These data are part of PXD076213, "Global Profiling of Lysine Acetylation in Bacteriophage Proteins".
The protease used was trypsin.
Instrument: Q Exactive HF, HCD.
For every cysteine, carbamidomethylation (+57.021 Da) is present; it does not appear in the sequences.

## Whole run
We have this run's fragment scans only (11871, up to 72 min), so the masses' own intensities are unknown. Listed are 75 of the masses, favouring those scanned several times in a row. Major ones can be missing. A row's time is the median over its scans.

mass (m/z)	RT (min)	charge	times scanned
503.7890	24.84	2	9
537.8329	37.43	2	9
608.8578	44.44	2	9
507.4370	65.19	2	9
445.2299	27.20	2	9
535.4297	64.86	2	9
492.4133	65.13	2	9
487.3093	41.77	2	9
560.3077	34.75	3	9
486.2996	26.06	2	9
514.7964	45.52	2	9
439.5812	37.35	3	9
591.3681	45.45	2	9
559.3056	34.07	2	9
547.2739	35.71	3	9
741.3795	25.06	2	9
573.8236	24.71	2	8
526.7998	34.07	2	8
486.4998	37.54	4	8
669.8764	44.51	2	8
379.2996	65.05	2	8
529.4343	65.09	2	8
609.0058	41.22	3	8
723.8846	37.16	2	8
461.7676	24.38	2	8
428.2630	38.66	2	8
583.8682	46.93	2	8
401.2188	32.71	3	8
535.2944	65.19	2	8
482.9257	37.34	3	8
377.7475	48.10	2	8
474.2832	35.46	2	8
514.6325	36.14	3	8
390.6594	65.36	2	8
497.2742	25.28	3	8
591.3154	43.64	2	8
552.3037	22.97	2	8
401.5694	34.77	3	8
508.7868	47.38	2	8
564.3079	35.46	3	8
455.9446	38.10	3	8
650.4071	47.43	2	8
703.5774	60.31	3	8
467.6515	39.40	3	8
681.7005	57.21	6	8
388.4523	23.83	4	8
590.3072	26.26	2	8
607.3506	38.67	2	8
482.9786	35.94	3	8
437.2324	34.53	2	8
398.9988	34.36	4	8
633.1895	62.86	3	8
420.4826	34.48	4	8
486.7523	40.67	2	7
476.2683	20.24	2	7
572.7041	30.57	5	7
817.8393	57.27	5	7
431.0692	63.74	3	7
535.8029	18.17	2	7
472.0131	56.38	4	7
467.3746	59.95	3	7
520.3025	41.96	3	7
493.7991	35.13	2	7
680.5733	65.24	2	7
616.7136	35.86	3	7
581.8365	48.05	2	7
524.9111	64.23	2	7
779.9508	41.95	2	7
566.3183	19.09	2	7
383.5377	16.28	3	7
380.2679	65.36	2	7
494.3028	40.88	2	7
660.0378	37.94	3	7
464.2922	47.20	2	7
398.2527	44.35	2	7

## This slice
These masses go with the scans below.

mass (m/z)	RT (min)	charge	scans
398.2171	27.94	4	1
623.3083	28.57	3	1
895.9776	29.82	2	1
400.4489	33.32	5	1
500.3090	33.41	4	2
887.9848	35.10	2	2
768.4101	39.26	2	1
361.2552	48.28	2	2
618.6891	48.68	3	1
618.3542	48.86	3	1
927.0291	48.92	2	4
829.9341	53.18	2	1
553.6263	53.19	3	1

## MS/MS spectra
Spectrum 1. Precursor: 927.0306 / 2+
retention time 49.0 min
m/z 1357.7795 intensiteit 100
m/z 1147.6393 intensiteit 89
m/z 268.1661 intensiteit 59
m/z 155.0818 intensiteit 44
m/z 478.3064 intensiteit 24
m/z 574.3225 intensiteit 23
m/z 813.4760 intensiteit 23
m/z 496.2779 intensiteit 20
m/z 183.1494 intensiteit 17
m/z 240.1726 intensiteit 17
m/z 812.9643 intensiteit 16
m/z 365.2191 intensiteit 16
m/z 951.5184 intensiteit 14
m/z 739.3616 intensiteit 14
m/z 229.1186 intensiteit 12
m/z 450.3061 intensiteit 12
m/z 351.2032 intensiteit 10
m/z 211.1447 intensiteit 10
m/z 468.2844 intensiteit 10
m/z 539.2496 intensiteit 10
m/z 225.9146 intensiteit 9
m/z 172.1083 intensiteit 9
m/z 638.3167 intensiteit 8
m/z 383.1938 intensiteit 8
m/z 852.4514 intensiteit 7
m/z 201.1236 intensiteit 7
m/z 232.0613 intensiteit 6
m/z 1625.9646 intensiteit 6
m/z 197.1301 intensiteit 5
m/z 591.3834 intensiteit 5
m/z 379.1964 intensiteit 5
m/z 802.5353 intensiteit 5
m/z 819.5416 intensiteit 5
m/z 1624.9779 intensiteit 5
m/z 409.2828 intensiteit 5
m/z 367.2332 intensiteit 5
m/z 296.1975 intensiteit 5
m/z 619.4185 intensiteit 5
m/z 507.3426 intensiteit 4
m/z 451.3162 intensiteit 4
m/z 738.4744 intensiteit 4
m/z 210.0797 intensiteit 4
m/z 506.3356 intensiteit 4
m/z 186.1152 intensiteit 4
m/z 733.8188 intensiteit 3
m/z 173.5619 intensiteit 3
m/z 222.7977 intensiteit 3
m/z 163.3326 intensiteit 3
ID: VEPGLPIPVVITVYNDK [very strong, 99%]
Assigned peaks: y12 at 1357.78; y10 at 1147.64; internal PGL at 268.17; internal PG at 155.08; internal PGLPI at 478.31; y10^2+ at 574.32; b5 at 496.28; internal LP-28 at 183.15; y15^2+ at 812.96; internal PGLP at 365.22; y8 at 951.52; y6 at 739.36; b2 at 229.12; internal LP at 211.14; a5 at 468.28; y4 at 539.25; y5 at 638.32; b4 at 383.19; y7 at 852.45; a2 at 201.12; internal PV at 197.13; internal IPVV at 409.28; internal PVV at 296.20; internal PIPVVI at 619.42; internal PIPVV at 506.34

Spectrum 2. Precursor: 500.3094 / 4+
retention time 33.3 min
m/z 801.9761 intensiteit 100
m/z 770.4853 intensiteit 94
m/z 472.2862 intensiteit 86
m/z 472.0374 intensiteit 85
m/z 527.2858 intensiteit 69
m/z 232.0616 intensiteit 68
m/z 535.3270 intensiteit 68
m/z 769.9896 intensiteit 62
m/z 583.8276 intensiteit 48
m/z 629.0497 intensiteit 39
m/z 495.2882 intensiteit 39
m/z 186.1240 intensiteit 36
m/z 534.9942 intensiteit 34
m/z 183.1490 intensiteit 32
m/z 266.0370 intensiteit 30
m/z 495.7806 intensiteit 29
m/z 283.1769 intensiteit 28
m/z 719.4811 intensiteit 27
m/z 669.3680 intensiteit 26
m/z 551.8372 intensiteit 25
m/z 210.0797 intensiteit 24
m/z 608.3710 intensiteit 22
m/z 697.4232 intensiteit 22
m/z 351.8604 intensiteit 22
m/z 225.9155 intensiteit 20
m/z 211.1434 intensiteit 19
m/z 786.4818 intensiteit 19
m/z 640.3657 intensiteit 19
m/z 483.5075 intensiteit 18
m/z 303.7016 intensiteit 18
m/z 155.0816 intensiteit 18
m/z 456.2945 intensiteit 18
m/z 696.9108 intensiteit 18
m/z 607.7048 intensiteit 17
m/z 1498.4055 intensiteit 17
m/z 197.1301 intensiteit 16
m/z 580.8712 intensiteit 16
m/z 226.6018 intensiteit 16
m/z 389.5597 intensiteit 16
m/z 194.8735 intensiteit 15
ID: LPGKPLLLIHDRPM[Oxidation]ILR [strong, 90%]
Assigned peaks: y13^2+ at 801.98; y16^4+ iso1 at 472.29; y16^4+ at 472.04; y8^2+ at 527.29; y9^2+ at 583.83; y16^3+ at 629.05; y8-64^2+ at 495.29; y13^3+ at 534.99; a2 at 183.15; internal PGK at 283.18; b7 at 719.48; y10-64^2+ at 608.37; y8^3+ at 351.86; b2 at 211.14; y10^2+ at 640.37; b6^2+ at 303.70; y11^2+ at 696.91; y9^3+ at 389.56

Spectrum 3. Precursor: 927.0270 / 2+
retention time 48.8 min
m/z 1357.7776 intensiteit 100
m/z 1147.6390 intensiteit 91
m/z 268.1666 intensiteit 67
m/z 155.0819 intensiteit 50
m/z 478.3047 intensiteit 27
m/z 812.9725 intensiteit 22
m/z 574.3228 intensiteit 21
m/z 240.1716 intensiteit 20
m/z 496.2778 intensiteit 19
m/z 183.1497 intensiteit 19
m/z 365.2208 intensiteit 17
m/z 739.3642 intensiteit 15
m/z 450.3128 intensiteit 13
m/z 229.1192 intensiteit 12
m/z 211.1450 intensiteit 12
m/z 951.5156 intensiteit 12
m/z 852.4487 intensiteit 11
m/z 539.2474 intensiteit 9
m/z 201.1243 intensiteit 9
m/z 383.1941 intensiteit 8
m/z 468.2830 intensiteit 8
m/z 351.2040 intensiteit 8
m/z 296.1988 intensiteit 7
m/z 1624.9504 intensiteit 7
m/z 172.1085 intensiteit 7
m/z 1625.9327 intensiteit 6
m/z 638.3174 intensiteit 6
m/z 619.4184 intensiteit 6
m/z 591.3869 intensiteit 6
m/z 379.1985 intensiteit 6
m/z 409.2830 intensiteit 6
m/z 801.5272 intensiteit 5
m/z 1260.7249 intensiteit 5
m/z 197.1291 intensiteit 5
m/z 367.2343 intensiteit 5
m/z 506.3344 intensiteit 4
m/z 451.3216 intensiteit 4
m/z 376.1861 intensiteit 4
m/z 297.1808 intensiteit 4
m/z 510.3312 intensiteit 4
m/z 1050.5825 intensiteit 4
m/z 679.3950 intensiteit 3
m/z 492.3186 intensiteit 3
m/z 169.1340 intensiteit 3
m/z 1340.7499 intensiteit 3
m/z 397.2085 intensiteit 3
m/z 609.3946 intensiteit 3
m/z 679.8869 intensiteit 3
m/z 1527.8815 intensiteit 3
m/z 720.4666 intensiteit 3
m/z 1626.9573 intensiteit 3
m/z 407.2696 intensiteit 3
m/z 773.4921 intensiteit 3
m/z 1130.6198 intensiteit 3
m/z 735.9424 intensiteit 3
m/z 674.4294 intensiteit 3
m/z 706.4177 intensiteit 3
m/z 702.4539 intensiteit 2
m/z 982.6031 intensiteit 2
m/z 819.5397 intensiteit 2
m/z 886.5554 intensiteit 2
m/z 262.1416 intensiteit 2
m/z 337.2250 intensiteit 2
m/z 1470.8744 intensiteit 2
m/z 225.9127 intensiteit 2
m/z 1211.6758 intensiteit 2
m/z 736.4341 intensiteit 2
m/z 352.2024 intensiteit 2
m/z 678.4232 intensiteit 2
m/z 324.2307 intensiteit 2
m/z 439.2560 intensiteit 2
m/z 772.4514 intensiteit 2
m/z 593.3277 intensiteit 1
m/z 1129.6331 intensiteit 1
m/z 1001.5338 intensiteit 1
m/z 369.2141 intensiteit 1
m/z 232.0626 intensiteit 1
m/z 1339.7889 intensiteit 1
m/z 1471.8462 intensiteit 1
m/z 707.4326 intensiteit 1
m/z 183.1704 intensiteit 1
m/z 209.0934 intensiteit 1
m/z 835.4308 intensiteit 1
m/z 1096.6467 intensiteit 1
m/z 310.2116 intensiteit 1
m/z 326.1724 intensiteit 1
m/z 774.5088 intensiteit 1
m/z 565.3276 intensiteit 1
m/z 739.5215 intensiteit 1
Same precursor as scan 1 and at about the same time. Shared peaks include that scan's y5, y6, y7, y8, y10, y10^2+, y12 and y15^2+.
ID: VEPGLPIPVVITVYNDK [very strong, 99%]
Assigned peaks: y12 at 1357.78; y10 at 1147.64; internal PGL at 268.17; internal PG at 155.08; internal PGLPI at 478.30; y15^2+ at 812.97; y10^2+ at 574.32; b5 at 496.28; internal LP-28 at 183.15; internal PGLP at 365.22; y6 at 739.36; b2 at 229.12; internal LP at 211.15; y8 at 951.52; y7 at 852.45; y4 at 539.25; a2 at 201.12; b4 at 383.19; a5 at 468.28; internal PVV at 296.20; y15 at 1624.95; y5 at 638.32; internal PIPVVI at 619.42; internal IPVV at 409.28; y11 at 1260.72; internal PV at 197.13; internal PIPVV at 506.33; y3 at 376.19; internal PVVIT at 510.33; y9 at 1050.58; y12^2+ at 679.40; internal PV-28 at 169.13; y12-17 at 1340.75; internal EPGL at 397.21; y14 at 1527.88; internal PIPV at 407.27; y10-17 at 1130.62; y13^2+ at 735.94; b7 at 706.42; y2 at 262.14; y13 at 1470.87; a7 at 678.42; internal LPI at 324.23; b6 at 593.33; y10-18 at 1129.63; y7-17 at 835.43; internal IPV at 310.21; b3 at 326.17

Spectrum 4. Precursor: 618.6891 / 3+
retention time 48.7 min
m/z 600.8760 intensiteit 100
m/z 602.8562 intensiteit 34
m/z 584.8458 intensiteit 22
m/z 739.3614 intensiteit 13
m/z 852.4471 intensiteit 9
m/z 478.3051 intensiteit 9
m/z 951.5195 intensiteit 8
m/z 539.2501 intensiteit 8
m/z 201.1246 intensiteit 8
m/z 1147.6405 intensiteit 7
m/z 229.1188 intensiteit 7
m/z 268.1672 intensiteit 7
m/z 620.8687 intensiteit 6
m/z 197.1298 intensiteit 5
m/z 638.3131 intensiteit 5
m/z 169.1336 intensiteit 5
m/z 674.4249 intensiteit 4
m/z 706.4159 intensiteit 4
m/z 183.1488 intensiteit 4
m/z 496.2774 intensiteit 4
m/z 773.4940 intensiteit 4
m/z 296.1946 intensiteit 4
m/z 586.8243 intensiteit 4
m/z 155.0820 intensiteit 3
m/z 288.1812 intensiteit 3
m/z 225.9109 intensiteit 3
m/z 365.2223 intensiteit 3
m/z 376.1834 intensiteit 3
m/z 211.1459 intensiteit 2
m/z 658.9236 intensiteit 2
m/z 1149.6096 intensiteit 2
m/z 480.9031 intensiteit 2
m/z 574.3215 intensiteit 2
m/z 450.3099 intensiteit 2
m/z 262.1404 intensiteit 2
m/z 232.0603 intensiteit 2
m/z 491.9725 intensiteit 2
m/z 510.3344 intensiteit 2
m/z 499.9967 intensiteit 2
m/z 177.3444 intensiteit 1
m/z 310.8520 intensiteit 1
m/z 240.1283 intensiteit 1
ID: VEPGLPIPVVITVYNDK isolated at M+1 [very strong, 99%]
Assigned peaks: y6 at 739.36; y7 at 852.45; internal PGLPI at 478.31; y8 at 951.52; y4 at 539.25; a2 at 201.12; y10 at 1147.64; b2 at 229.12; internal PGL at 268.17; y5 at 638.31; b7 at 706.42; b5 at 496.28; internal PGLP at 365.22; y3 at 376.18; y10^2+ at 574.32; y2 at 262.14

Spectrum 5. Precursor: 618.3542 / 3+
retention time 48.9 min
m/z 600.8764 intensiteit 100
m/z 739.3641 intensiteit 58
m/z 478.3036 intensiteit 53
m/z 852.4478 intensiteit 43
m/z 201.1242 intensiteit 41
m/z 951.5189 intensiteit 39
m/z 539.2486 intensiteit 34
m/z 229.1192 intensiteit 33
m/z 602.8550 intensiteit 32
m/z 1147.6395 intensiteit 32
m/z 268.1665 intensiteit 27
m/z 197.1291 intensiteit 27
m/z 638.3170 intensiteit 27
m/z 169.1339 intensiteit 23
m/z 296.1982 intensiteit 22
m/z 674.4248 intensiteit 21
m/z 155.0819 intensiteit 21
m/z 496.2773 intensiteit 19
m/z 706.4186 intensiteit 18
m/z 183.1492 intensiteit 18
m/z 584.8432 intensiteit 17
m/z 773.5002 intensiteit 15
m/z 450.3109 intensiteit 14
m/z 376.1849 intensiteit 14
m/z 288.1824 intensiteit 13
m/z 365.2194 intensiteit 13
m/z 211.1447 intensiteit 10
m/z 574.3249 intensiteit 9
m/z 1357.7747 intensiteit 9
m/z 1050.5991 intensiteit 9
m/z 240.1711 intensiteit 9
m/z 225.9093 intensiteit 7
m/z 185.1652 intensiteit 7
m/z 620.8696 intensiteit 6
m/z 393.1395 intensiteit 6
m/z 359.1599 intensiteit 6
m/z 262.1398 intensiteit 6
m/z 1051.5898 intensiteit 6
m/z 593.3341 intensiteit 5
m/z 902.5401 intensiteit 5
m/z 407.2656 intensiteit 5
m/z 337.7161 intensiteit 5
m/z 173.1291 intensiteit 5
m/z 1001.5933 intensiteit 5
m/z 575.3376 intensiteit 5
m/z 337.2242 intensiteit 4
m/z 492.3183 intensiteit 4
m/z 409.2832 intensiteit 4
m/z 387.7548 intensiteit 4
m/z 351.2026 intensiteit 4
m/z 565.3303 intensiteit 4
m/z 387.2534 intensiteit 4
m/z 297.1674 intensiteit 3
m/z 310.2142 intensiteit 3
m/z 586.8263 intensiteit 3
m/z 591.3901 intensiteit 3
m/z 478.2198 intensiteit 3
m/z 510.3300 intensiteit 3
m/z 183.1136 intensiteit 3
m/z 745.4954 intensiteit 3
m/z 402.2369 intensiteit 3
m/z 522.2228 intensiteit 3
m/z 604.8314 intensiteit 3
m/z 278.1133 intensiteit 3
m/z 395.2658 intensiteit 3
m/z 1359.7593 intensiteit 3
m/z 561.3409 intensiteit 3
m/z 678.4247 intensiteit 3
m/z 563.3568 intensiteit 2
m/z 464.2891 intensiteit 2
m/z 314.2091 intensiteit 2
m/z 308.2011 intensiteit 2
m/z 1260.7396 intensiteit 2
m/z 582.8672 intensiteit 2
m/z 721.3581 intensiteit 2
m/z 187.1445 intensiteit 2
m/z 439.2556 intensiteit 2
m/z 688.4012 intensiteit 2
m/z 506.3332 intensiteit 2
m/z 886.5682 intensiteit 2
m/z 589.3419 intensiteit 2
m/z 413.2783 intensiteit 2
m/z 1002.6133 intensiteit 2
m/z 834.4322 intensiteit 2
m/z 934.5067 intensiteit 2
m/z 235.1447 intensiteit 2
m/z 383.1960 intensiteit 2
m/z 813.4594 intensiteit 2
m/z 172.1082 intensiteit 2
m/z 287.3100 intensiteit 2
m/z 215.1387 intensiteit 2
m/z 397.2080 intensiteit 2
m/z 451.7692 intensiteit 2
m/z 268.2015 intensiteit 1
The same neutral mass as scan 3, in a different charge state and at about the same time. Shared peaks include that scan's y6, y7, y8, y9, y10, y10^2+, y11 and y12.
ID: VEPGLPIPVVITVYNDK [very strong, 99%]
Assigned peaks: y6 at 739.36; internal PGLPI at 478.30; y7 at 852.45; a2 at 201.12; y8 at 951.52; y4 at 539.25; b2 at 229.12; y10 at 1147.64; internal PGL at 268.17; internal PV at 197.13; y5 at 638.32; internal PV-28 at 169.13; internal PVV at 296.20; internal PG at 155.08; b5 at 496.28; b7 at 706.42; internal LP-28 at 183.15; y3 at 376.18; internal PGLP at 365.22; internal LP at 211.14; y10^2+ at 574.32; y12 at 1357.77; y9 at 1050.60; internal YND at 393.14; y3-17 at 359.16; y2 at 262.14; b6 at 593.33; b9 at 902.54; internal PIPV at 407.27; b10 at 1001.59; internal IPVV at 409.28; internal IPV at 310.21; internal PVVIT at 510.33; y4-17 at 522.22; internal YN at 278.11; a7 at 678.42; internal VIT at 314.21; y11 at 1260.74; y6-18 at 721.36; internal IT-28 at 187.14; b7-18 at 688.40; internal PIPVV at 506.33; internal VVIT at 413.28; y7-18 at 834.43; y8-17 at 934.51; b4 at 383.20; internal IT at 215.14; internal EPGL at 397.21

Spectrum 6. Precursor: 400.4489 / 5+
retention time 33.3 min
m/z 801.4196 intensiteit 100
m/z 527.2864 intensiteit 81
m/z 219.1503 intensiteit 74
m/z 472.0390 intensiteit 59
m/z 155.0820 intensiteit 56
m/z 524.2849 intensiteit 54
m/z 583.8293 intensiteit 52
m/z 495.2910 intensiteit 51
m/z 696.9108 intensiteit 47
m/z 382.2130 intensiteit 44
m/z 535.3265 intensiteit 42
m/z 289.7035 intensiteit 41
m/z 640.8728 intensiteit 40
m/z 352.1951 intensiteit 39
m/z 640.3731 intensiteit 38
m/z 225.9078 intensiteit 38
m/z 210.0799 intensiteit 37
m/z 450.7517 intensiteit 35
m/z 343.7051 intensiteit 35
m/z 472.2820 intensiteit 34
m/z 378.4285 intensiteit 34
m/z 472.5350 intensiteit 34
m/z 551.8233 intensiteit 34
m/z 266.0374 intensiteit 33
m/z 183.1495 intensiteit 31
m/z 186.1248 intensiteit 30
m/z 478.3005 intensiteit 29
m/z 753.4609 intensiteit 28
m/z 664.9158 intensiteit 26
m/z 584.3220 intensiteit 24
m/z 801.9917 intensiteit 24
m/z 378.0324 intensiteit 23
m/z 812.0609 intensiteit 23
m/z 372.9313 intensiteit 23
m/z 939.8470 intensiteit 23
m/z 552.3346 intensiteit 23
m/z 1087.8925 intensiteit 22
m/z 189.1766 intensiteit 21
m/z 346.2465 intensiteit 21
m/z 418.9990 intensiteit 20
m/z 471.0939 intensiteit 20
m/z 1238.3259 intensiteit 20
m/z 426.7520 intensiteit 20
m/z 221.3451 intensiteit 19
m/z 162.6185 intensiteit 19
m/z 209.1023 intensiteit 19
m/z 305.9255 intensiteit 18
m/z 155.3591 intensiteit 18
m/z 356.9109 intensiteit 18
The same neutral mass as scan 2, at another charge and at about the same time. The peaks in common include that scan's y8^2+, y9^2+, y10^2+, y11^2+ and y13^2+.
ID: LPGKPLLLIHDRPM[Oxidation]ILR [strong, 90%]
Assigned peaks: y8^2+ at 527.29; y9^2+ at 583.83; y8-64^2+ at 495.29; y11^2+ at 696.91; y10^2+ iso1 at 640.87; y10^2+ at 640.37; a2 at 183.15; y12^2+ at 753.46; y11-64^2+ at 664.92; y13^2+ at 801.99

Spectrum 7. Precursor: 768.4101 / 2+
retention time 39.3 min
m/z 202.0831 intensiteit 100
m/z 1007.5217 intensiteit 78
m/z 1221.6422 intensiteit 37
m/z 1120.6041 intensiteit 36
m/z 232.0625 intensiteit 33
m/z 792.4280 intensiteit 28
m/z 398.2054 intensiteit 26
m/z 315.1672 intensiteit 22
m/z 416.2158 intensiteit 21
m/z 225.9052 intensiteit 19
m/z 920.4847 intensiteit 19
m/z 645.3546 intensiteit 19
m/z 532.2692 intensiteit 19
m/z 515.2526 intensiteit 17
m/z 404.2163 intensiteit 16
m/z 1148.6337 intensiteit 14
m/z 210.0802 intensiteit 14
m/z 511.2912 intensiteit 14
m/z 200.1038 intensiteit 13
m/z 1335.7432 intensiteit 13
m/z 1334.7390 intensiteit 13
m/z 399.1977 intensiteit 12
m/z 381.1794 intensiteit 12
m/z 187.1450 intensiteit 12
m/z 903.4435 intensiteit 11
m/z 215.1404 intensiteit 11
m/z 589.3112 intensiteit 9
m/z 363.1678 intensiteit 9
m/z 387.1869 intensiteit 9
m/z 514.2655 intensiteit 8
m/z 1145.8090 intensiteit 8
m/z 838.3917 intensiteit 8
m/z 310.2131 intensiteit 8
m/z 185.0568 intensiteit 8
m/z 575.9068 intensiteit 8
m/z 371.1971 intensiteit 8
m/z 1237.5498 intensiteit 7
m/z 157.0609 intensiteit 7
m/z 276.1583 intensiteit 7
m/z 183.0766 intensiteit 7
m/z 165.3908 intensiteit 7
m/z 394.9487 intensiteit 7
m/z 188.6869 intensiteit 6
ID: SNLTLSQFLQQEK [very strong, 99%]
Assigned peaks: b2 at 202.08; y8 at 1007.52; y10 at 1221.64; y9 at 1120.60; y6 at 792.43; b4-18 at 398.21; b3 at 315.17; b4 at 416.22; y7 at 920.48; y5 at 645.35; y4 at 532.27; y4-17 at 515.25; y3 at 404.22; b5-18 at 511.29; y11 iso1 at 1335.74; y11 at 1334.74; internal LT-28 at 187.15; internal LT at 215.14; internal SQF at 363.17; y3-17 at 387.19; y4-18 at 514.27; b2-17 at 185.06; y2 at 276.16

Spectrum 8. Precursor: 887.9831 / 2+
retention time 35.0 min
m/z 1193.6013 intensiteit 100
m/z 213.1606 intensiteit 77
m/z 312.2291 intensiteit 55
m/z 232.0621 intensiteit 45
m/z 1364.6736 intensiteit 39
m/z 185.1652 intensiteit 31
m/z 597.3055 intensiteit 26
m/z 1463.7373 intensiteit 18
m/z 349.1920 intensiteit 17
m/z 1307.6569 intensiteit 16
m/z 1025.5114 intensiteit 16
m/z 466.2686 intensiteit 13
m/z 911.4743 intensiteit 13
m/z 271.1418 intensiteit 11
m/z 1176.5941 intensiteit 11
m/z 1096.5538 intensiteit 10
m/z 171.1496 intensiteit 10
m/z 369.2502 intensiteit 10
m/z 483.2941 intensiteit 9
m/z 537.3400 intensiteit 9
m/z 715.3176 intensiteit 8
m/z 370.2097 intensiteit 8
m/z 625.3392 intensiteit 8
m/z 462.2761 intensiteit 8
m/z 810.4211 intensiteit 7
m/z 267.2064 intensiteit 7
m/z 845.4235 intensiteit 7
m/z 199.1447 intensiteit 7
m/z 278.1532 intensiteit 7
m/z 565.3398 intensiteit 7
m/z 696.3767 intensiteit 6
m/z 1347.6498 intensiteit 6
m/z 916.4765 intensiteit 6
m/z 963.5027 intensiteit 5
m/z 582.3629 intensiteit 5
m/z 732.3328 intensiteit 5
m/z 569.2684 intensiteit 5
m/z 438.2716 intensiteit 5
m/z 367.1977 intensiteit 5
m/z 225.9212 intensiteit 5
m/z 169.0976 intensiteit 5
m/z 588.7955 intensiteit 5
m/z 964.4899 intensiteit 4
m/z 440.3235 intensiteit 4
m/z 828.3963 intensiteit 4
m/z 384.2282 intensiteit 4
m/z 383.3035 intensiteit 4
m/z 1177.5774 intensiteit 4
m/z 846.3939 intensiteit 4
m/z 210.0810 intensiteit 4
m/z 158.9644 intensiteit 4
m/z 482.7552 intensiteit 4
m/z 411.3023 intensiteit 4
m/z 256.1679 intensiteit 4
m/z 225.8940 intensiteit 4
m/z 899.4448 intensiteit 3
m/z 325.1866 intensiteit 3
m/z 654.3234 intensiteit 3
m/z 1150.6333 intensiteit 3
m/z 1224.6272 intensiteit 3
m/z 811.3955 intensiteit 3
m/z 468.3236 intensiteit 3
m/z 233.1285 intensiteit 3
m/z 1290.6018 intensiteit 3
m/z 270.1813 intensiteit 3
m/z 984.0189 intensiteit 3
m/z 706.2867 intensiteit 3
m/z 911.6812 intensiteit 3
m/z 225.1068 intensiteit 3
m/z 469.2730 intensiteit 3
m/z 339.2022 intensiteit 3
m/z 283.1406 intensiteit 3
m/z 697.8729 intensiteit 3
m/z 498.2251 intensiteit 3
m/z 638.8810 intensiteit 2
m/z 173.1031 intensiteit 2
ID: VLVVGNPANTNAYIAMK [very strong, 99%]
Assigned peaks: y11 at 1193.60; b2 at 213.16; b3 at 312.23; y13 at 1364.67; a2 at 185.17; y11^2+ at 597.31; y14 at 1463.74; y3 at 349.19; y12 at 1307.66; y9 at 1025.51; y8 at 911.47; internal VGN at 271.14; y10 at 1096.55; internal VV-28 at 171.15; internal LVVG at 369.25; internal VVGN at 370.21; y5 at 625.34; y4 at 462.28; y7 at 810.42; internal VV at 199.14; y2 at 278.15; b6-17 at 565.34; y6 at 696.38; y13-17 at 1347.65; b6 at 582.36; internal PANTNA at 569.27; internal PA at 169.10; y11-17^2+ at 588.80; a5 at 440.32; a4 at 383.30; b4 at 411.30; internal VVG at 256.17; y12^2+ at 654.32; b12 at 1150.63; b5 at 468.32; internal NPA at 283.14

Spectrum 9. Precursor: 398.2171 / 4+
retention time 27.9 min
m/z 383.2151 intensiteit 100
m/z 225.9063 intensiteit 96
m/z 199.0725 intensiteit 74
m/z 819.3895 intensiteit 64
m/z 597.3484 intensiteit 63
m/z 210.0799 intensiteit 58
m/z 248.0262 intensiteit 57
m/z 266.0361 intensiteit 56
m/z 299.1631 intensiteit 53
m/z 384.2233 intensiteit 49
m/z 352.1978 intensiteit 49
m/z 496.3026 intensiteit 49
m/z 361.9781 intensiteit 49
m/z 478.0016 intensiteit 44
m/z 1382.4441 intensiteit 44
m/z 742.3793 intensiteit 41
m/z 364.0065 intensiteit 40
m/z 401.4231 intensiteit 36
ID: TIHLNIDDATLAHR [strong, 90%]
Assigned peaks: y3 at 383.22; y5 at 597.35; b3 at 352.20; y4 at 496.30

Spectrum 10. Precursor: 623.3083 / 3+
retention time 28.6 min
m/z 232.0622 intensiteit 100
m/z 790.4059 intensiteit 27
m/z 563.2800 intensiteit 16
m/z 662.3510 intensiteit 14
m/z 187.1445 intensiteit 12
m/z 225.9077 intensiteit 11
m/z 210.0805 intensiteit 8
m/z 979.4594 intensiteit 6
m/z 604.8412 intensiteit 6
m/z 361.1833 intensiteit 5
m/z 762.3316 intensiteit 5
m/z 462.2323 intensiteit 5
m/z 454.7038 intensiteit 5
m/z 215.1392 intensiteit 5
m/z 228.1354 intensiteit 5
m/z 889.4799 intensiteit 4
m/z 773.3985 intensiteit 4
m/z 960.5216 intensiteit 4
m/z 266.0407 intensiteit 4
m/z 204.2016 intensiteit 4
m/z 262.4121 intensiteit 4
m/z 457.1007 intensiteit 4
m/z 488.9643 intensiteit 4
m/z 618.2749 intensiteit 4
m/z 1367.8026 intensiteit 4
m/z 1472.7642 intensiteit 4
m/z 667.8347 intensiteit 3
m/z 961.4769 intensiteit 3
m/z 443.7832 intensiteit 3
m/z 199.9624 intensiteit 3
ID: TLETDGYQAVQVTTGER [very strong, 99%]
Assigned peaks: y7 at 790.41; y5 at 563.28; y6 at 662.35; a2 at 187.14; y3 at 361.18; b7-18 at 762.33; y4 at 462.23; b2 at 215.14; y8 at 889.48; y9 at 960.52

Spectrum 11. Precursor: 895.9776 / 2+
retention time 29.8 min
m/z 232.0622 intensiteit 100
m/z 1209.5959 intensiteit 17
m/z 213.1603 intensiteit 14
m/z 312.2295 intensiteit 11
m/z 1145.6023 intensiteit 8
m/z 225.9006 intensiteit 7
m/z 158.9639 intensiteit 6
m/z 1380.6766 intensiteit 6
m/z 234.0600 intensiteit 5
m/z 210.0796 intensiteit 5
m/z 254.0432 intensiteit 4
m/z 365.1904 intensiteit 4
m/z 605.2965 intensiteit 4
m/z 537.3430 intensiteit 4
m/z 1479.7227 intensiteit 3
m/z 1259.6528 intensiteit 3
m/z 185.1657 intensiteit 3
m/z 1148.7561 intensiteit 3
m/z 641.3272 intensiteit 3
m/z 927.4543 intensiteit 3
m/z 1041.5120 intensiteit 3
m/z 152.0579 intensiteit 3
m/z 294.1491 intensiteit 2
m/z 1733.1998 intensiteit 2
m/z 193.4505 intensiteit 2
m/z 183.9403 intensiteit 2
Relative to scan 8, this peptide measures about 15.99 Da heavier. Shared peaks include scan 8's b2 and b3. Moved by the same mass: that scan's y2 to 294.15, y3 to 365.19, y5 to 641.33, y8 to 927.45, y9 to 1041.51.
ID: VLVVGNPANTNAYIAM[Oxidation]K [very strong, 99%]
Assigned peaks: y11 at 1209.60; b2 at 213.16; b3 at 312.23; y11-64 at 1145.60; y13 at 1380.68; y3 at 365.19; y11^2+ at 605.30; y14 at 1479.72; a2 at 185.17; y5 at 641.33; y8 at 927.45; y9 at 1041.51; y2 at 294.15

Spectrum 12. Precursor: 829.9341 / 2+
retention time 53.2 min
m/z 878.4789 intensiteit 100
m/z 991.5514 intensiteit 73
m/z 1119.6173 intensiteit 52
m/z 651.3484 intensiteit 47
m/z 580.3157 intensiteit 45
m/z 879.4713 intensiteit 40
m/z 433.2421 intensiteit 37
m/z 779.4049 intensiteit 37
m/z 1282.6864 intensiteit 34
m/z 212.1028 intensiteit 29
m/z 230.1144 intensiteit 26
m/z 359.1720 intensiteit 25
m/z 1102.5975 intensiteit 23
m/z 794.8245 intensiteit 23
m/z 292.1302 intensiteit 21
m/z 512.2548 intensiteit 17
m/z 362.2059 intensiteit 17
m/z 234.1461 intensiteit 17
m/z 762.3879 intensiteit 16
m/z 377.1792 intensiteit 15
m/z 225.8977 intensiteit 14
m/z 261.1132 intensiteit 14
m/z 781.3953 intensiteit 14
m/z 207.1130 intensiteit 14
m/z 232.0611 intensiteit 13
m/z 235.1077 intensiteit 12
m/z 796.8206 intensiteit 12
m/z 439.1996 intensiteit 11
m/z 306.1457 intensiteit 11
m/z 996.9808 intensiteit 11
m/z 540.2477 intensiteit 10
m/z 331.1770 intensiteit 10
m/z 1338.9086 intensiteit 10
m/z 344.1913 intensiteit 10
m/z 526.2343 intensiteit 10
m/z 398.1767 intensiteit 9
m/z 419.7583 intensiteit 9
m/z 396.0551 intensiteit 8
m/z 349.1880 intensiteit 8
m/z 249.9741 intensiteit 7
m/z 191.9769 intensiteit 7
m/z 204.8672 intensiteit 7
ID: AASFYQIVQAFAQSK [very strong, 99%]
Assigned peaks: y8 at 878.48; y9 at 991.55; y10 at 1119.62; y6 at 651.35; y5 at 580.32; y4 at 433.24; y7 at 779.40; y11 at 1282.69; b3-18 at 212.10; b3 at 230.11; b4-18 at 359.17; y10-17 at 1102.60; internal YQ at 292.13; a5 at 512.25; y3 at 362.21; y2 at 234.15; y7-17 at 762.39; b4 at 377.18; b7 at 781.40; internal SF-28 at 207.11; internal SF at 235.11; internal FYQ at 439.20; internal ASF at 306.15; b5 at 540.25; y3-18 at 344.19; internal SFYQ at 526.23; a4 at 349.19

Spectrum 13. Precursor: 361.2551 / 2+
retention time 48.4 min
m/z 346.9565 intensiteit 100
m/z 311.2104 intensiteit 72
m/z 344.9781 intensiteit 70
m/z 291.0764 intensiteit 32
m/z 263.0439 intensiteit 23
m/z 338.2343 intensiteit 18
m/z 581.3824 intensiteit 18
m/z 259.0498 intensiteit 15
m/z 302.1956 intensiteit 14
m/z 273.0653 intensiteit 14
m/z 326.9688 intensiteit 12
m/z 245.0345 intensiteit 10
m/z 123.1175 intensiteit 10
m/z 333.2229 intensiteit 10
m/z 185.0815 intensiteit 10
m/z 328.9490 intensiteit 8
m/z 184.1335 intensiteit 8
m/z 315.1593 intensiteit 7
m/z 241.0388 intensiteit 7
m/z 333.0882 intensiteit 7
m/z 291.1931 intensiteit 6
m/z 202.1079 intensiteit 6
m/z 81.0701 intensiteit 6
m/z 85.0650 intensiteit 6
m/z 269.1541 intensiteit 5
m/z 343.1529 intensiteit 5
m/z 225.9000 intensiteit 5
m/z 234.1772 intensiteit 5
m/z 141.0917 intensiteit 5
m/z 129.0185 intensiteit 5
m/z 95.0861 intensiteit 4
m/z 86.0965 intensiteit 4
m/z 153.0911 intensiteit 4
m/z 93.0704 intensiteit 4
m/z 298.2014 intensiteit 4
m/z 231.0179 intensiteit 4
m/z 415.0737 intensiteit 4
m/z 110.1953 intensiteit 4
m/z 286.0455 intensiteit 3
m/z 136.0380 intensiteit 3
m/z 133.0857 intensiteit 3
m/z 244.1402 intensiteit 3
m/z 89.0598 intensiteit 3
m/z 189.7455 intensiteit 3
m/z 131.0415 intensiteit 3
ID: no peptide assigned

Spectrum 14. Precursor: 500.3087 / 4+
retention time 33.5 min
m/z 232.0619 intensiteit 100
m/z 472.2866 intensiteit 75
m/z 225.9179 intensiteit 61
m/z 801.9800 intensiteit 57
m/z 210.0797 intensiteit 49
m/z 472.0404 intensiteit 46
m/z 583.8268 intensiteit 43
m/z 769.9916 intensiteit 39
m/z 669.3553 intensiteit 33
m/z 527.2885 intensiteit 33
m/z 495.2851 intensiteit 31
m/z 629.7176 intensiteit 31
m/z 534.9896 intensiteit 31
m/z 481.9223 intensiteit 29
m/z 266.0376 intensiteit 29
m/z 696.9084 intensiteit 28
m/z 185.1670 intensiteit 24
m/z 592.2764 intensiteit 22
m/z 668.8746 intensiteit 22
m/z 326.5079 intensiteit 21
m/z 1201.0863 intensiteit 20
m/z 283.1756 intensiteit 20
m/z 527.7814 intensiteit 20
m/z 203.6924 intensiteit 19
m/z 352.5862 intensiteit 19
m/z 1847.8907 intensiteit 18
The same neutral mass as scan 6, at another charge and at about the same time. Shared peaks include that scan's y8^2+, y9^2+, y11^2+ and y13^2+.
ID: LPGKPLLLIHDRPM[Oxidation]ILR [strong, 90%]
Assigned peaks: y13^2+ at 801.98; y9^2+ at 583.83; y8^2+ at 527.29; y8-64^2+ at 495.29; y13^3+ at 534.99; y11^2+ at 696.91; internal PGK at 283.18

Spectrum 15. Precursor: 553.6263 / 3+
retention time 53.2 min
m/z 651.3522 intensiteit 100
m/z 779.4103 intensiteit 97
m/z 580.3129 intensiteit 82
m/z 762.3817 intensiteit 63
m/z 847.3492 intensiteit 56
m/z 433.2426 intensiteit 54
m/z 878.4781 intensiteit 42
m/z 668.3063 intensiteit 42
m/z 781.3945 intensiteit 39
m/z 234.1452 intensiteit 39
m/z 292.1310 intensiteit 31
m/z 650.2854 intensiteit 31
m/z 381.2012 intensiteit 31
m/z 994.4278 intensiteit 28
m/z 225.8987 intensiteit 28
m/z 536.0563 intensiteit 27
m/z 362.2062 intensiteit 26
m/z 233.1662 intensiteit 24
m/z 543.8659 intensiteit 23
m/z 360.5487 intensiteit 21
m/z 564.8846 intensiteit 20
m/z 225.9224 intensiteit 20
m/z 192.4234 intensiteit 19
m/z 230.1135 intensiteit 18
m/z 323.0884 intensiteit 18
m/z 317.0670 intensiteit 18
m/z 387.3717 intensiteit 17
Same neutral mass as scan 12, in a different charge state and at about the same time. Shared peaks include scan 12's b7, y2, y3, y4, y5, y6, y7 and y8.
ID: AASFYQIVQAFAQSK [very strong, 99%]
Assigned peaks: y6 at 651.35; y7 at 779.41; y5 at 580.31; y7-17 at 762.38; y4 at 433.24; y8 at 878.48; b6 at 668.31; b7 at 781.39; y2 at 234.15; internal YQ at 292.13; y7-18^2+ at 381.20; y3 at 362.21; b3 at 230.11

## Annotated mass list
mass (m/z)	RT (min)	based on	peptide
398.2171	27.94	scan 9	TIHLNIDDATLAHR
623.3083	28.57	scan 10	TLETDGYQAVQVTTGER
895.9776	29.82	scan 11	VLVVGNPANTNAYIAM[Oxidation]K
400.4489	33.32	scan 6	LPGKPLLLIHDRPM[Oxidation]ILR
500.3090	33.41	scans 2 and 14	LPGKPLLLIHDRPM[Oxidation]ILR
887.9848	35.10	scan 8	VLVVGNPANTNAYIAMK
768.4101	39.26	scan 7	SNLTLSQFLQQEK
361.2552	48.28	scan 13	unlabelled
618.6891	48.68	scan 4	VEPGLPIPVVITVYNDK isolated at M+1
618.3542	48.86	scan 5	VEPGLPIPVVITVYNDK
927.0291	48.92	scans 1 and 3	VEPGLPIPVVITVYNDK
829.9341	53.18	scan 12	AASFYQIVQAFAQSK
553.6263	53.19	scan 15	AASFYQIVQAFAQSK